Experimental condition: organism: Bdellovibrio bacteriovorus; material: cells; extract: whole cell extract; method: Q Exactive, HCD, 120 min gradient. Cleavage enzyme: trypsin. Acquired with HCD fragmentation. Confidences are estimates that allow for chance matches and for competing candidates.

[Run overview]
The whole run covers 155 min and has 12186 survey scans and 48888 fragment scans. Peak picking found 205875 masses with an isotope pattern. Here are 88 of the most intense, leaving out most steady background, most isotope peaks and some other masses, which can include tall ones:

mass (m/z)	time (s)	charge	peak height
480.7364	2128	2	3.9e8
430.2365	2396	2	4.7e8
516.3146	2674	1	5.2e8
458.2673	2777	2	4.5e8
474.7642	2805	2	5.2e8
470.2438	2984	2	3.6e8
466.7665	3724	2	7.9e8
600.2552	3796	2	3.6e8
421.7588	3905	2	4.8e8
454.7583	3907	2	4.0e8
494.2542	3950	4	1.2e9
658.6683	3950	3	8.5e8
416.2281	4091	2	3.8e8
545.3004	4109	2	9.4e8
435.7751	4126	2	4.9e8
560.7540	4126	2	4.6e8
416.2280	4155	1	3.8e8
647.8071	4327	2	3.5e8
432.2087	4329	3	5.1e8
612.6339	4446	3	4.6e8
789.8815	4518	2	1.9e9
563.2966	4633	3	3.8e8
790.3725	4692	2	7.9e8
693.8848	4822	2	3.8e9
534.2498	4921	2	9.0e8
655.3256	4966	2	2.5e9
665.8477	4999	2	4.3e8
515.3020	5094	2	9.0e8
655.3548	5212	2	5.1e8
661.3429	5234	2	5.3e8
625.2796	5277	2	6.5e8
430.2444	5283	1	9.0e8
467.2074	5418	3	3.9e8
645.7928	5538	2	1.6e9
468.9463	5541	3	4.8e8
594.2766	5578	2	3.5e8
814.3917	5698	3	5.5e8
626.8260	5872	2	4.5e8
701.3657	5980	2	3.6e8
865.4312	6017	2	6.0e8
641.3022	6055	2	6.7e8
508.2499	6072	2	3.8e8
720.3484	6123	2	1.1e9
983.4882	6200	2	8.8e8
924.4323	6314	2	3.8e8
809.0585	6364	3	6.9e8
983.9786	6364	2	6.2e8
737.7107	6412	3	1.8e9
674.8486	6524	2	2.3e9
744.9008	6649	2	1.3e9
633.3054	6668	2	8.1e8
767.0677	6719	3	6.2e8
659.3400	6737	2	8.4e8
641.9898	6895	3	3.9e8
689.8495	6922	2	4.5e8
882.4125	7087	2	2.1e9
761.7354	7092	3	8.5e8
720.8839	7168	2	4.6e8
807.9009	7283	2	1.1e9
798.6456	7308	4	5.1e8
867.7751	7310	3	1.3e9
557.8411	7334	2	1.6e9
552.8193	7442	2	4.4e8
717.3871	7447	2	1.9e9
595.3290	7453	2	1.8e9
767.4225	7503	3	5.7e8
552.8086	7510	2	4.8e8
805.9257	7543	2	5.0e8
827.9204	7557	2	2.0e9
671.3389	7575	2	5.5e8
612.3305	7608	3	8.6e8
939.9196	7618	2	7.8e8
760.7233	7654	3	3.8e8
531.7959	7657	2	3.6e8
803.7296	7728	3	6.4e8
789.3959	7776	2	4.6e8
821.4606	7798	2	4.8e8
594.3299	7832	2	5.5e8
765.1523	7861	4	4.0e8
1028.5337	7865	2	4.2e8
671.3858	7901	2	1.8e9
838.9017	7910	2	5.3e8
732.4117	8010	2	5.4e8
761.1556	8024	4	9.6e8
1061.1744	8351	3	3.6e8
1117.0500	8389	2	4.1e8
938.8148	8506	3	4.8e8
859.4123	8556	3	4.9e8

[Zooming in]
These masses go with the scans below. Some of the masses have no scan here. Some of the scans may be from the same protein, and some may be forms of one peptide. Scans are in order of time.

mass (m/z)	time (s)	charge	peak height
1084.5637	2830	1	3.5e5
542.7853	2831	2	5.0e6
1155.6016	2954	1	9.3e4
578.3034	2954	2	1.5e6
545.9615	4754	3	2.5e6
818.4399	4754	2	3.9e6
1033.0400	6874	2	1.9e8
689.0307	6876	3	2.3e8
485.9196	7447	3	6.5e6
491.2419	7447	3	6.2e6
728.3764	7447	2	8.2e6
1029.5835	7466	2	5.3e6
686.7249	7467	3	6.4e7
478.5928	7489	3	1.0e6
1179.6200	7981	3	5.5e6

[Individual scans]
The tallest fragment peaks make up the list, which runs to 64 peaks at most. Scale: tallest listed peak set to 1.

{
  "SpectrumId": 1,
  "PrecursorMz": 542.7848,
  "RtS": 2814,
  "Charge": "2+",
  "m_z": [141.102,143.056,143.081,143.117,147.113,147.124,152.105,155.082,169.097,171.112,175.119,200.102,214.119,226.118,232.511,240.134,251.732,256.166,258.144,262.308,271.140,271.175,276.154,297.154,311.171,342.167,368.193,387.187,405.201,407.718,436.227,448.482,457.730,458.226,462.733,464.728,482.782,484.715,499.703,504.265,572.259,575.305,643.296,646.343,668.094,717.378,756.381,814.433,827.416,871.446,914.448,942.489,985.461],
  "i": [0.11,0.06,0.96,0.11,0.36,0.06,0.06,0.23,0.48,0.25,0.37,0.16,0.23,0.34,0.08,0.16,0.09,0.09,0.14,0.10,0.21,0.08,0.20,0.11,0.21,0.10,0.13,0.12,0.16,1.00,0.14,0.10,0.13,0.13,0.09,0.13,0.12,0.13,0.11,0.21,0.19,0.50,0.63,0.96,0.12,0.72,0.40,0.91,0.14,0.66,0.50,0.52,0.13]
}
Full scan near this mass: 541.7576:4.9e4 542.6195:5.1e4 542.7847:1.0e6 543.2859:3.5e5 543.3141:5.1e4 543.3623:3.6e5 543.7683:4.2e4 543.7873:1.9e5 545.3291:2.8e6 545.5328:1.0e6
Peaks accounted for: 141.102 -> int(PA-28) | 143.081 -> b2 | 143.117 -> int(AV-28) | 147.113 -> y1 | 155.082 -> int(GP) | 169.097 -> int(PA) | 171.112 -> int(AV) | 200.102 -> int(AAG) | 214.119 -> b3 | 226.118 -> int(AGP) | 240.134 -> int(PAA) | 258.144 -> y2-18 | 271.140 -> b4 | 276.154 -> y2 | 297.154 -> int(AAGP) | 311.171 -> int(PAAA) | 368.193 -> b5 | 387.187 -> y3-18 | 405.201 -> y3 | 407.718 -> y8(2+) | 436.227 -> y9(2+) | 504.265 -> y4 | 575.305 -> y5 | 646.343 -> y6 | 717.378 -> y7 | 814.433 -> y8 | 871.446 -> y9 | 942.489 -> y10
Peptide matches:
1. AAAGPAAAVEEK | high, 99%
From: Large ribosomal subunit protein bL12 (rplL, Q6MJ06)

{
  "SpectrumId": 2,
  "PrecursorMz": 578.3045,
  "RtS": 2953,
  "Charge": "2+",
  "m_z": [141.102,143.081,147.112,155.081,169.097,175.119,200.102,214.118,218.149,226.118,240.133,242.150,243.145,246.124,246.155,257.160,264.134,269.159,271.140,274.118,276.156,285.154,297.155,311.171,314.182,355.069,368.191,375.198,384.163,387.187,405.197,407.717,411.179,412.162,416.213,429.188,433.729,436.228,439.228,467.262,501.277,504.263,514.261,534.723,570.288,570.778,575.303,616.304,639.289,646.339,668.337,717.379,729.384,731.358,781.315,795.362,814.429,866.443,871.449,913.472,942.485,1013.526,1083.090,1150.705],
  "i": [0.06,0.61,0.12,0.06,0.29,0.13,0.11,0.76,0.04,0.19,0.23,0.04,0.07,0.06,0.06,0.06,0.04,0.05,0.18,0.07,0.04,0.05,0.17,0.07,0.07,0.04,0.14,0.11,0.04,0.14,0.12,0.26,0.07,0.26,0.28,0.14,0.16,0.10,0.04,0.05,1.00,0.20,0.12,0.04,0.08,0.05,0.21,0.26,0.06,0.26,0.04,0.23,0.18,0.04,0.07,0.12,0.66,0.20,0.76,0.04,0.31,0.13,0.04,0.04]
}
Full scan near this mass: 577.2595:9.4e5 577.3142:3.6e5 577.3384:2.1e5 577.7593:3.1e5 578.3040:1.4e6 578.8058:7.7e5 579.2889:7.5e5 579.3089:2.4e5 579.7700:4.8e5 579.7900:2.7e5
Compared with scan 1, this peptide measures about 71.04 Da heavier. Recurring here: scan 1's y5, y6, y7, y8, y8(2+), y9, y9(2+) and y10. Moved by the same mass: that scan's b5 to 439.228 (b6 here).
Peaks accounted for: 141.102 -> int(PA-28) | 143.081 -> b2 | 147.112 -> y1 | 155.081 -> int(GP) | 169.097 -> int(PA) | 200.102 -> int(AAG) | 214.118 -> b3 | 226.118 -> int(AGP) | 240.133 -> int(PAA) | 242.150 -> int(AAV) | 257.160 -> a4 | 271.140 -> int(AAAG) | 276.156 -> y2 | 285.154 -> b4 | 297.155 -> int(AAGP) | 311.171 -> int(PAAA) | 387.187 -> y3-18 | 405.197 -> y3 | 407.717 -> y8(2+) | 436.228 -> y9(2+) | 439.228 -> b6 | 504.263 -> y4 | 575.303 -> y5 | 646.339 -> y6 | 717.379 -> y7 | 814.429 -> y8 | 871.449 -> y9 | 942.485 -> y10 | 1013.526 -> y11
Peptide matches:
1. AAAAGPAAAVEEK | high, 99%
From: Large ribosomal subunit protein bL12 (rplL, Q6MJ06)

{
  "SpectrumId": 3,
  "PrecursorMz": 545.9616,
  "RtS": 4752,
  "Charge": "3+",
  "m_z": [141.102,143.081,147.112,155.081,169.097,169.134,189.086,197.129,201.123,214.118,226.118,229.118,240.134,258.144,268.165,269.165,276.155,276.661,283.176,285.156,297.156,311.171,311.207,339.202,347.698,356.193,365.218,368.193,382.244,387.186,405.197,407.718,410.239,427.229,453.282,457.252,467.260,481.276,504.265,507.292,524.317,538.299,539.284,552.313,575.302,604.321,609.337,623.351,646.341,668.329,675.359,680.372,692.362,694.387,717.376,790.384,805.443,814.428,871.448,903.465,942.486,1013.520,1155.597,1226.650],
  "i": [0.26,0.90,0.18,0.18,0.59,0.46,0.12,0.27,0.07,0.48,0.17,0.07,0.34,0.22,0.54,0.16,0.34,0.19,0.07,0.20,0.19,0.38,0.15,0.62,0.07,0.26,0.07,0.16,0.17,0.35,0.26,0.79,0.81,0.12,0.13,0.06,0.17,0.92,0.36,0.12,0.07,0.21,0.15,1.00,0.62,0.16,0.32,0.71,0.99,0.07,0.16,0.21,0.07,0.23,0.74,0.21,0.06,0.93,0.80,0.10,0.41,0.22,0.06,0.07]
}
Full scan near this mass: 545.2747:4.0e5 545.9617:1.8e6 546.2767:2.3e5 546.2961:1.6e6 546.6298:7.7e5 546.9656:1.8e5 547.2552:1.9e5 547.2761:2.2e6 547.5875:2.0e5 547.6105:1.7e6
Against scan 2, this peptide measures about 480.27 Da heavier. The peaks in common include that scan's y5, y6, y7, y8, y8(2+), y9, y10 and y11.
Peaks accounted for: 141.102 -> int(AP-28) | 143.081 -> b2 | 147.112 -> y1 | 155.081 -> int(GP) | 169.097 -> int(AP) | 169.134 -> int(PV-28) | 197.129 -> int(PV) | 201.123 -> int(VE-28) | 214.118 -> b3 | 226.118 -> int(AGP) | 229.118 -> int(VE) | 240.134 -> int(AAP) | 258.144 -> y2-18 | 268.165 -> int(APV) | 276.155 -> y2 | 283.176 -> a4 | 285.156 -> int(AAAA) | 297.156 -> int(AAGP) | 311.171 -> b4 | 339.202 -> int(AAPV) | 382.244 -> a5 | 387.186 -> y3-18 | 405.197 -> y3 | 407.718 -> y8(2+) | 410.239 -> b5 | 453.282 -> a6 | 481.276 -> b6 | 504.265 -> y4 | 524.317 -> a7 | 539.284 -> int(PAAAVE) | 552.313 -> b7 | 575.302 -> y5 | 623.351 -> b8 | 646.341 -> y6 | 694.387 -> b9 | 717.376 -> y7 | 814.428 -> y8 | 871.448 -> y9 | 942.486 -> y10 | 1013.520 -> y11 | 1155.597 -> y13
Peptide matches:
1. AAAPVAAAAAGPAAAVEEK | high, 99%
From: Large ribosomal subunit protein bL12 (rplL, Q6MJ06)

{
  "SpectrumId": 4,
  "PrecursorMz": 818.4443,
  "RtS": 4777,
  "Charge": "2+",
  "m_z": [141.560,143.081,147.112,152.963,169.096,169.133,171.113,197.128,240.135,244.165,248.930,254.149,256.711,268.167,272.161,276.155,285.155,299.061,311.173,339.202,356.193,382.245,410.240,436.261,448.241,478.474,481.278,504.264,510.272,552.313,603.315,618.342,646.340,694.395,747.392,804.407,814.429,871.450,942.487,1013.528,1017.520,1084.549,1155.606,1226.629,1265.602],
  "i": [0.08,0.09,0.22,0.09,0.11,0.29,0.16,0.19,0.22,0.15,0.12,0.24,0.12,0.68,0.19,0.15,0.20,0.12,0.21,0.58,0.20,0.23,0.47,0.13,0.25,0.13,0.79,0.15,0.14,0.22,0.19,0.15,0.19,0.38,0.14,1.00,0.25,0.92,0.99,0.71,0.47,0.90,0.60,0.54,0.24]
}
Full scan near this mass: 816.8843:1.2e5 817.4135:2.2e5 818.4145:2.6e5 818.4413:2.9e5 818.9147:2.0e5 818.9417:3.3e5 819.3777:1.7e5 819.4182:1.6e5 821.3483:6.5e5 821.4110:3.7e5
Same neutral mass as scan 3, in a different charge state and at about the same time. Recurring here: scan 3's y2, y4, y6, y8, y9, y10, y11 and y13.
Peaks accounted for: 143.081 -> b2 | 147.112 -> y1 | 169.096 -> int(AP) | 169.133 -> int(PV-28) | 171.113 -> int(VA) | 197.128 -> int(PV) | 240.135 -> int(AAP) | 268.167 -> int(APV) | 276.155 -> y2 | 285.155 -> int(AAAA) | 311.173 -> b4 | 339.202 -> int(AAPV) | 382.245 -> a5 | 410.240 -> b5 | 481.278 -> b6 | 504.264 -> y4 | 552.313 -> b7 | 646.340 -> y6 | 694.395 -> b9 | 747.392 -> y17(2+) | 814.429 -> y8 | 871.450 -> y9 | 942.487 -> y10 | 1013.528 -> y11 | 1084.549 -> y12 | 1155.606 -> y13 | 1226.629 -> y14
Peptide matches:
1. AAAPVAAAAAGPAAAVEEK | fairly high, 90%
From: Large ribosomal subunit protein bL12 (rplL, Q6MJ06)

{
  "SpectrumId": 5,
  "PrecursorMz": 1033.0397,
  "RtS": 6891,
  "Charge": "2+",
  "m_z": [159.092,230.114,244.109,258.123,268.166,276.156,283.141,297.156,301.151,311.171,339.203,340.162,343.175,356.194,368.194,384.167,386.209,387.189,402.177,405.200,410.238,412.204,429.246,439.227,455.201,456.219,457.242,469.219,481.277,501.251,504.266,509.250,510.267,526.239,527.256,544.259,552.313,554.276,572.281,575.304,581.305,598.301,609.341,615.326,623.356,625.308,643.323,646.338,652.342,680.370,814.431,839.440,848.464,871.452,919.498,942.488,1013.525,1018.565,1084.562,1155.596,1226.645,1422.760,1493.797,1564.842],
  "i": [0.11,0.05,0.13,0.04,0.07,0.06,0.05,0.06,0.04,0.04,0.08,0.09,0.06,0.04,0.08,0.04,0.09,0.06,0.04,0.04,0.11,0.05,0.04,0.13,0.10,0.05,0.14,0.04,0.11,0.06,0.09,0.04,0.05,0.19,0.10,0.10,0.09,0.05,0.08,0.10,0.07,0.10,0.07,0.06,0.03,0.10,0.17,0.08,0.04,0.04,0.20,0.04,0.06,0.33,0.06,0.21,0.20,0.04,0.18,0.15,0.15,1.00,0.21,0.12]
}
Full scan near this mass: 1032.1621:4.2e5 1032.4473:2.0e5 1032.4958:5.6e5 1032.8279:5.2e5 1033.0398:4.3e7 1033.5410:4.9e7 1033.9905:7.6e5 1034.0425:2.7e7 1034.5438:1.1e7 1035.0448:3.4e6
Compared with scan 4, the neutral mass is about 429.19 Da heavier. Shared peaks include that scan's y6, y8, y9, y10, y11, y12, y13 and y14. Moved by the same mass: that scan's b2 to 572.281 (b6 here), b5 to 839.440 (b9 here).
Peaks accounted for: 159.092 -> immonium W | 230.114 -> int(SAA) | 244.109 -> b2 | 268.166 -> int(APV) | 276.156 -> y2 | 297.156 -> int(AAGP) | 301.151 -> int(SAAA) | 311.171 -> int(AAAP) | 339.203 -> int(AAPV) | 343.175 -> b3 | 387.189 -> y3-18 | 405.200 -> y3 | 410.238 -> int(PVAAA) | 481.277 -> int(PVAAAA) | 501.251 -> b5 | 504.266 -> y4 | 554.276 -> b6-18 | 572.281 -> b6 | 575.304 -> y5 | 615.326 -> a7 | 625.308 -> b7-18 | 643.323 -> b7 | 646.338 -> y6 | 814.431 -> y8 | 839.440 -> b9 | 871.452 -> y9 | 942.488 -> y10 | 1013.525 -> y11 | 1084.562 -> y12 | 1155.596 -> y13 | 1226.645 -> y14 | 1422.760 -> y16 | 1493.797 -> y17 | 1564.842 -> y18
Peptide matches:
1. WGVSAAAPVAAAAAGPAAAVEEK | high, 99%
From: Large ribosomal subunit protein bL12 (rplL, Q6MJ06)

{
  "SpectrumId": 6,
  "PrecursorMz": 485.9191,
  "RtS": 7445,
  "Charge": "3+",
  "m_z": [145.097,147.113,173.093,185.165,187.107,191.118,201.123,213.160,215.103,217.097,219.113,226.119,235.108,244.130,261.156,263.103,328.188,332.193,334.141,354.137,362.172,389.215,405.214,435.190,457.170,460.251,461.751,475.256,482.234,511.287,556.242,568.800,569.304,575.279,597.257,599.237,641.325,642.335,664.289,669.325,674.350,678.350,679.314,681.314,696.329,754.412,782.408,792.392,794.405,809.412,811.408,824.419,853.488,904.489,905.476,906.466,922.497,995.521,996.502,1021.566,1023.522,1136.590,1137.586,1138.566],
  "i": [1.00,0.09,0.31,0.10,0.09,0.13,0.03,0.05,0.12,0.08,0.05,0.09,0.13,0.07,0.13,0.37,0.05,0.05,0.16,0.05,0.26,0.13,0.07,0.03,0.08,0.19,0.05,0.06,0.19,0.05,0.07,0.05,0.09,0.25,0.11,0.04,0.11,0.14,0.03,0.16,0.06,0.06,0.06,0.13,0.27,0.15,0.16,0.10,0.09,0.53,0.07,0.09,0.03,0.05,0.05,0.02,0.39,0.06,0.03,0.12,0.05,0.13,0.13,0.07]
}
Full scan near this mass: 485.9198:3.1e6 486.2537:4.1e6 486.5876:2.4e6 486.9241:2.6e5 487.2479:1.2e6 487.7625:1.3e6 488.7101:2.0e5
Peaks accounted for: 145.097 -> a2 | 147.113 -> y1 | 173.093 -> b2 | 185.165 -> int(VI-28) | 187.107 -> int(DV-28) | 191.118 -> int(AF-28) | 213.160 -> int(VI) | 215.103 -> int(DV) | 219.113 -> int(AF) | 235.108 -> int(FD-28) | 244.130 -> y2-17 | 261.156 -> y2 | 263.103 -> int(FD) | 328.188 -> int(DVI) | 332.193 -> y3 | 334.141 -> int(AFD) | 362.172 -> int(FDV) | 389.215 -> y4 | 405.214 -> y8(2+) | 435.190 -> b4 | 460.251 -> y5 | 461.751 -> y9(2+) | 475.256 -> int(FDVI) | 511.287 -> y10(2+) | 568.800 -> y11(2+) | 597.257 -> y6 | 642.335 -> y12(2+) | 696.329 -> y7 | 792.392 -> y8-17 | 809.412 -> y8 | 904.489 -> y9-18 | 905.476 -> y9-17 | 922.497 -> y9 | 996.502 -> b9 | 1021.566 -> y10 | 1136.590 -> y11 | 1137.586 -> y11 M+1
Peptide matches:
1. TAFDVILVDAGANK and a sodium ion in place of a proton (+21.982 Da), position not fixed by the fragments | fairly high, 90%
From: Large ribosomal subunit protein bL12 (rplL, Q6MJ06)

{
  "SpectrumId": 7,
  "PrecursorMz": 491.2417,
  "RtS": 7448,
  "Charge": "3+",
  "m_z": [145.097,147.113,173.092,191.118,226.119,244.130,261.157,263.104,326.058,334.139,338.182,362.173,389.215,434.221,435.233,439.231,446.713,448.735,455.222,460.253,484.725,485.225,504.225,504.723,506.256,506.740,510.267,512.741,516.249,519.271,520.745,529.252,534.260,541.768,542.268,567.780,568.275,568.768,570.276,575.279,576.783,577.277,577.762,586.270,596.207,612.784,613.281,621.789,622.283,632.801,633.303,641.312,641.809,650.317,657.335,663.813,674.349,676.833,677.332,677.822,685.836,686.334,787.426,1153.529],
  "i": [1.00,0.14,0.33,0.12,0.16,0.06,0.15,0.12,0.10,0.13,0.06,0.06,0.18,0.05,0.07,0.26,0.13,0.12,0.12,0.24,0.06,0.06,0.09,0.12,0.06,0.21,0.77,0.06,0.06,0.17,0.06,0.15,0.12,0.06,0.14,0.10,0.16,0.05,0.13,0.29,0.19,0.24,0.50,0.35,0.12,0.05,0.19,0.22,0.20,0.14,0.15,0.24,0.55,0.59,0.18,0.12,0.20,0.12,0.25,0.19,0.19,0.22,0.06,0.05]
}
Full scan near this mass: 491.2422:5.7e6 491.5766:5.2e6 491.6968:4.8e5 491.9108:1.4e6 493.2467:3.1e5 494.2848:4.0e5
Peaks accounted for: none
Peptide matches: none found

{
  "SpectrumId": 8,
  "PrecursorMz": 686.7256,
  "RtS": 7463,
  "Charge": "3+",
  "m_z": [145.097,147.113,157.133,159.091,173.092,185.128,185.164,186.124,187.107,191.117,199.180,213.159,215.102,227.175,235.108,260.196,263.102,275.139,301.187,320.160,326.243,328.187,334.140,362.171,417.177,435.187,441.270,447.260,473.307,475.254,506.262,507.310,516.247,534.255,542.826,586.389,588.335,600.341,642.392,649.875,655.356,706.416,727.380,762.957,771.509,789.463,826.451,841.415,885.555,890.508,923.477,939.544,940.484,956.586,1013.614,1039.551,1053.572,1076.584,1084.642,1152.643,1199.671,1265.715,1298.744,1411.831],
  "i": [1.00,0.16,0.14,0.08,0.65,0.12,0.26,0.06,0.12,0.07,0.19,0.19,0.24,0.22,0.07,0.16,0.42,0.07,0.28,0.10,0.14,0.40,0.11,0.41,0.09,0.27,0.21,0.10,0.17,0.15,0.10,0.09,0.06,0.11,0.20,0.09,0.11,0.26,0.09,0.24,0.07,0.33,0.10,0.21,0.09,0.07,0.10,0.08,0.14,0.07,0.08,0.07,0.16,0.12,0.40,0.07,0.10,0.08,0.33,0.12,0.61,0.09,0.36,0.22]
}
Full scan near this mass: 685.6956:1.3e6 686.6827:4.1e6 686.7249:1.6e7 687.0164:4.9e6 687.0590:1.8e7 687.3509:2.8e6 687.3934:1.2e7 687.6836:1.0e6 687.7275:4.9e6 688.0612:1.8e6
Against scan 6, this peptide measures about 602.42 Da heavier. The peaks in common include that scan's b2, b4 and y1. Moved by the same mass, divided by the ion's charge: scan 6's y6 to 1199.671 (y11 here), y7 to 1298.744 (y12 here), y8 to 1411.831 (y13 here), y8(2+) to 706.416 (y13(2+) here), y9(2+) to 762.957 (y14(2+) here).
Peaks accounted for: 145.097 -> a2 | 147.113 -> y1 | 173.092 -> b2 | 185.164 -> int(VI-28) | 187.107 -> int(DV-28) | 199.180 -> int(IL-28) | 213.159 -> int(VI) | 215.102 -> int(DV) | 227.175 -> int(IL) | 235.108 -> int(FD-28) | 260.196 -> y2 | 263.102 -> int(FD) | 320.160 -> b3 | 326.243 -> int(VIL) | 328.187 -> int(DVI) | 334.140 -> int(AFD) | 362.171 -> int(FDV) | 417.177 -> b4-18 | 435.187 -> b4 | 441.270 -> int(DVIL) | 473.307 -> y4 | 475.254 -> int(FDVI) | 506.262 -> a5 | 507.310 -> y9(2+) | 516.247 -> b5-18 | 534.255 -> b5 | 542.826 -> y10(2+) | 586.389 -> y5 | 600.341 -> y11(2+) | 649.875 -> y12(2+) | 706.416 -> y13(2+) | 762.957 -> y14(2+) | 771.509 -> y6 | 885.555 -> y7 | 956.586 -> y8 | 1013.614 -> y9 | 1084.642 -> y10 | 1199.671 -> y11 | 1298.744 -> y12 | 1411.831 -> y13
Peptide matches:
1. TAFDVILVDAGANK[Carbamidomethyl]INVIK | fairly high, 90%
From: Large ribosomal subunit protein bL12 (rplL, Q6MJ06)

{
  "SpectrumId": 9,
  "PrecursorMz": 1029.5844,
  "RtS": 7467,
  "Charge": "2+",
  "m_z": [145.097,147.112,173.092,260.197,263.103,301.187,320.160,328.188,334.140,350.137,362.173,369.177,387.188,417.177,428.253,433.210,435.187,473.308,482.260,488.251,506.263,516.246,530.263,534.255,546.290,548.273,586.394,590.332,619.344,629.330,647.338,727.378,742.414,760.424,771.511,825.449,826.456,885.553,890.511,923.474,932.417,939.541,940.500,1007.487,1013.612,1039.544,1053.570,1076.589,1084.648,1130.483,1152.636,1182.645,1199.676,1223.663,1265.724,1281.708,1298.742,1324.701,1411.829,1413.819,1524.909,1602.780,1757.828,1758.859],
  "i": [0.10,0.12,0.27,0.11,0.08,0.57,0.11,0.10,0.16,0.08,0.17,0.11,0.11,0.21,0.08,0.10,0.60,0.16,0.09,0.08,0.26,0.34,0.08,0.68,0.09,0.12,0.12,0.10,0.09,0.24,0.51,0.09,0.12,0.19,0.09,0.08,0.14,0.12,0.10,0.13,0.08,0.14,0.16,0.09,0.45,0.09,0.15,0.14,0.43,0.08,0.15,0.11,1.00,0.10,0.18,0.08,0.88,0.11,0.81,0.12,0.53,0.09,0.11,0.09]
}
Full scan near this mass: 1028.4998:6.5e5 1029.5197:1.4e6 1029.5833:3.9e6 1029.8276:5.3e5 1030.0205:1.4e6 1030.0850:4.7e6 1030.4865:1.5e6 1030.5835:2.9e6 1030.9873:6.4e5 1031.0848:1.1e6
Same neutral mass as scan 8, at another charge and at about the same time. Recurring here: scan 8's y5, y6, y7, y9, y10, y11, y12 and y13.
Peaks accounted for: 145.097 -> a2 | 147.112 -> y1 | 173.092 -> b2 | 260.197 -> y2 | 263.103 -> int(FD) | 320.160 -> b3 | 328.188 -> int(DVI) | 334.140 -> int(AFD) | 362.173 -> int(FDV) | 417.177 -> b4-18 | 433.210 -> int(AFDV) | 435.187 -> b4 | 473.308 -> y4 | 506.263 -> a5 | 516.246 -> b5-18 | 534.255 -> b5 | 586.394 -> y5 | 619.344 -> a6 | 629.330 -> b6-18 | 647.338 -> b6 | 742.414 -> b7-18 | 760.424 -> b7 | 771.511 -> y6 | 885.553 -> y7 | 1013.612 -> y9 | 1084.648 -> y10 | 1182.645 -> y11-17 | 1199.676 -> y11 | 1281.708 -> y12-17 | 1298.742 -> y12 | 1411.829 -> y13 | 1524.909 -> y14
Peptide matches:
1. TAFDVILVDAGANK[Carbamidomethyl]INVIK | fairly high, 90%
From: Large ribosomal subunit protein bL12 (rplL, Q6MJ06)

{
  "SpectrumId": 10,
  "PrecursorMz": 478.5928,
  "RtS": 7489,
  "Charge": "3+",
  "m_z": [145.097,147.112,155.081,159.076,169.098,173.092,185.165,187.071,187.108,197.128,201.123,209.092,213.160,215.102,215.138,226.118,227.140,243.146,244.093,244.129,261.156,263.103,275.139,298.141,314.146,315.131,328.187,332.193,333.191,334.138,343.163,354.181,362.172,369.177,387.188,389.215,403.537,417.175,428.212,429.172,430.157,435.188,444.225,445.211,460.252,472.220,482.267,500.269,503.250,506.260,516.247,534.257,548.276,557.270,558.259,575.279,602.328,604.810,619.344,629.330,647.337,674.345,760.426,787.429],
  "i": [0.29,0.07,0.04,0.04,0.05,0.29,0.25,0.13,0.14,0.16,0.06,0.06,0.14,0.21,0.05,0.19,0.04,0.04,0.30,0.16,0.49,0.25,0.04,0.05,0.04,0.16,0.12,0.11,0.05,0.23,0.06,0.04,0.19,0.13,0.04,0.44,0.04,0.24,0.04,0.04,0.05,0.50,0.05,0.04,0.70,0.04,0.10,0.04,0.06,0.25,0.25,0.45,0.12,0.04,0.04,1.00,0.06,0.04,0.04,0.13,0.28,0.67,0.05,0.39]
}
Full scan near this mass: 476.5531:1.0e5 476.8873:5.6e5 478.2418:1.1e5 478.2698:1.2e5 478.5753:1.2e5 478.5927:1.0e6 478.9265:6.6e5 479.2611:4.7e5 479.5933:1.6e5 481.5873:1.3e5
Against scan 6, the neutral mass is about 21.98 Da lighter. The peaks in common include scan 6's b2, b4, y1, y2, y3, y4 and y5. Moved by the same mass: that scan's y6 to 575.279, y7 to 674.345, y8 to 787.429.
Peaks accounted for: 145.097 -> a2 | 147.112 -> y1 | 155.081 -> b2-18 | 159.076 -> int(DA-28) | 173.092 -> b2 | 185.165 -> int(VI-28) | 187.071 -> int(DA) | 187.108 -> int(DV-28) | 213.160 -> int(VI) | 215.102 -> int(DV) | 243.146 -> y2-18 | 244.093 -> int(DAG) | 244.129 -> y2-17 | 261.156 -> y2 | 263.103 -> int(FD) | 314.146 -> int(AGAN) | 315.131 -> int(DAGA) | 328.187 -> int(DVI) | 332.193 -> y3 | 334.138 -> int(AFD) | 343.163 -> int(VDAG) | 362.172 -> int(FDV) | 389.215 -> y4 | 417.175 -> b4-18 | 435.188 -> b4 | 460.252 -> y5 | 506.260 -> a5 | 516.247 -> b5-18 | 534.257 -> b5 | 557.270 -> y6-18 | 575.279 -> y6 | 619.344 -> a6 | 629.330 -> b6-18 | 647.337 -> b6 | 674.345 -> y7 | 760.426 -> b7 | 787.429 -> y8
Peptide matches:
1. TAFDVILVDAGANK | high, 99%
From: Large ribosomal subunit protein bL12 (rplL, Q6MJ06)

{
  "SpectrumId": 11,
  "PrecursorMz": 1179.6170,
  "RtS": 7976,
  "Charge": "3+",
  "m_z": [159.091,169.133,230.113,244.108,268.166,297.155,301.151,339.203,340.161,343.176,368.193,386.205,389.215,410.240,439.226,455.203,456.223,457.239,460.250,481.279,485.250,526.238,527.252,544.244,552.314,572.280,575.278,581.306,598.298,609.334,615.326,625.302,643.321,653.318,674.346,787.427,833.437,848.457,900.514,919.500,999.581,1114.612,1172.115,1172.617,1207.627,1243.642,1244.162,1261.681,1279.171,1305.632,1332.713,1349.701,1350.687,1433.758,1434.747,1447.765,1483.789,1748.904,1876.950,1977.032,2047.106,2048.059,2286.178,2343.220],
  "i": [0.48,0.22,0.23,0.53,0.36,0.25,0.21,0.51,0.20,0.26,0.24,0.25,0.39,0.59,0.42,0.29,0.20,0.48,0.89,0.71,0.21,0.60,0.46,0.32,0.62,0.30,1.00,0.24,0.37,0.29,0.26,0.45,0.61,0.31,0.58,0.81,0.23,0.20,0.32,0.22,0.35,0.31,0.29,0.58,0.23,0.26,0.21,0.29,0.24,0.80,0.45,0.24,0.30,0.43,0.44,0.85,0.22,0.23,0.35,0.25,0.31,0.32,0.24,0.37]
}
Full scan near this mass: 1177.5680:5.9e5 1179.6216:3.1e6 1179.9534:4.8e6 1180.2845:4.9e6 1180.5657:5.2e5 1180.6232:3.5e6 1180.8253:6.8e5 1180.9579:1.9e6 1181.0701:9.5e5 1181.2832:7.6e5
Relative to scan 5, this peptide measures about 1471.76 Da heavier. Recurring here: that scan's b2, b3, b6 and b7. Moved by the same mass: that scan's y3 to 1876.950 (y17 here), y8 to 2286.178 (y22 here), y9 to 2343.220 (y23 here).
Peaks accounted for: 159.091 -> immonium W | 230.113 -> int(SAA) | 244.108 -> b2 | 268.166 -> int(APV) | 297.155 -> int(AAGP) | 301.151 -> int(SAAA) | 339.203 -> int(AAPV) | 343.176 -> b3 | 389.215 -> y4 | 410.240 -> int(PVAAA) | 460.250 -> y5 | 481.279 -> int(PVAAAA) | 572.280 -> b6 | 575.278 -> y6 | 615.326 -> a7 | 625.302 -> b7-18 | 643.321 -> b7 | 674.346 -> y7 | 787.427 -> y8 | 900.514 -> y9 | 999.581 -> y10 | 1114.612 -> y11 | 1172.115 -> y23(2+) | 1172.617 -> y23(2+) M+1 | 1207.627 -> y24(2+) | 1261.681 -> y12 | 1332.713 -> y13 | 1349.701 -> y28(2+) | 1433.758 -> y14 | 1447.765 -> y30(2+) | 1876.950 -> y17 | 2286.178 -> y22 | 2343.220 -> y23
Peptide matches:
1. WGVSAAAPVAAAAAGPAAAVEEK[Carbamidomethyl]TAFDVILVDAGANK | medium, 70%
From: Large ribosomal subunit protein bL12 (rplL, Q6MJ06), if the peptide is right

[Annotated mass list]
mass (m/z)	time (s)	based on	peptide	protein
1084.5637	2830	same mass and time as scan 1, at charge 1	AAAGPAAAVEEK	rplL
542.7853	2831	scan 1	AAAGPAAAVEEK	rplL
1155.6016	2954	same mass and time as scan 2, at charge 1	AAAAGPAAAVEEK	rplL
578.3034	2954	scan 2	AAAAGPAAAVEEK	rplL
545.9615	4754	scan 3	AAAPVAAAAAGPAAAVEEK	rplL
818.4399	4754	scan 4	AAAPVAAAAAGPAAAVEEK	rplL
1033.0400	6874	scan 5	WGVSAAAPVAAAAAGPAAAVEEK	rplL
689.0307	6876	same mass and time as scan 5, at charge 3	WGVSAAAPVAAAAAGPAAAVEEK	rplL
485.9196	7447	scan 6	TAFDVILVDAGANK + a sodium ion in place of a proton (+21.982 Da) (site open)	rplL
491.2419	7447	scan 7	not assigned	-
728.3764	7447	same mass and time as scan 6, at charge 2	TAFDVILVDAGANK plus a sodium ion in place of a proton (+21.982 Da), site not determined	rplL
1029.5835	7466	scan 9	TAFDVILVDAGANK[Carbamidomethyl]INVIK	rplL
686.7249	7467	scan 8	TAFDVILVDAGANK[Carbamidomethyl]INVIK	rplL
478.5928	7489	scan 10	TAFDVILVDAGANK	rplL
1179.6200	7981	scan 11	WGVSAAAPVAAAAAGPAAAVEEK[Carbamidomethyl]TAFDVILVDAGANK (uncertain)	rplL, if the peptide is right

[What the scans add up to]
- Scans 1, 2, 3, 4, 5, 6, 8, 9 and 10: 6 peptides of Large ribosomal subunit protein bL12 (rplL, Q6MJ06). These scans cover residues 31-72 of its 122 residues. Scan 11 may belong here too.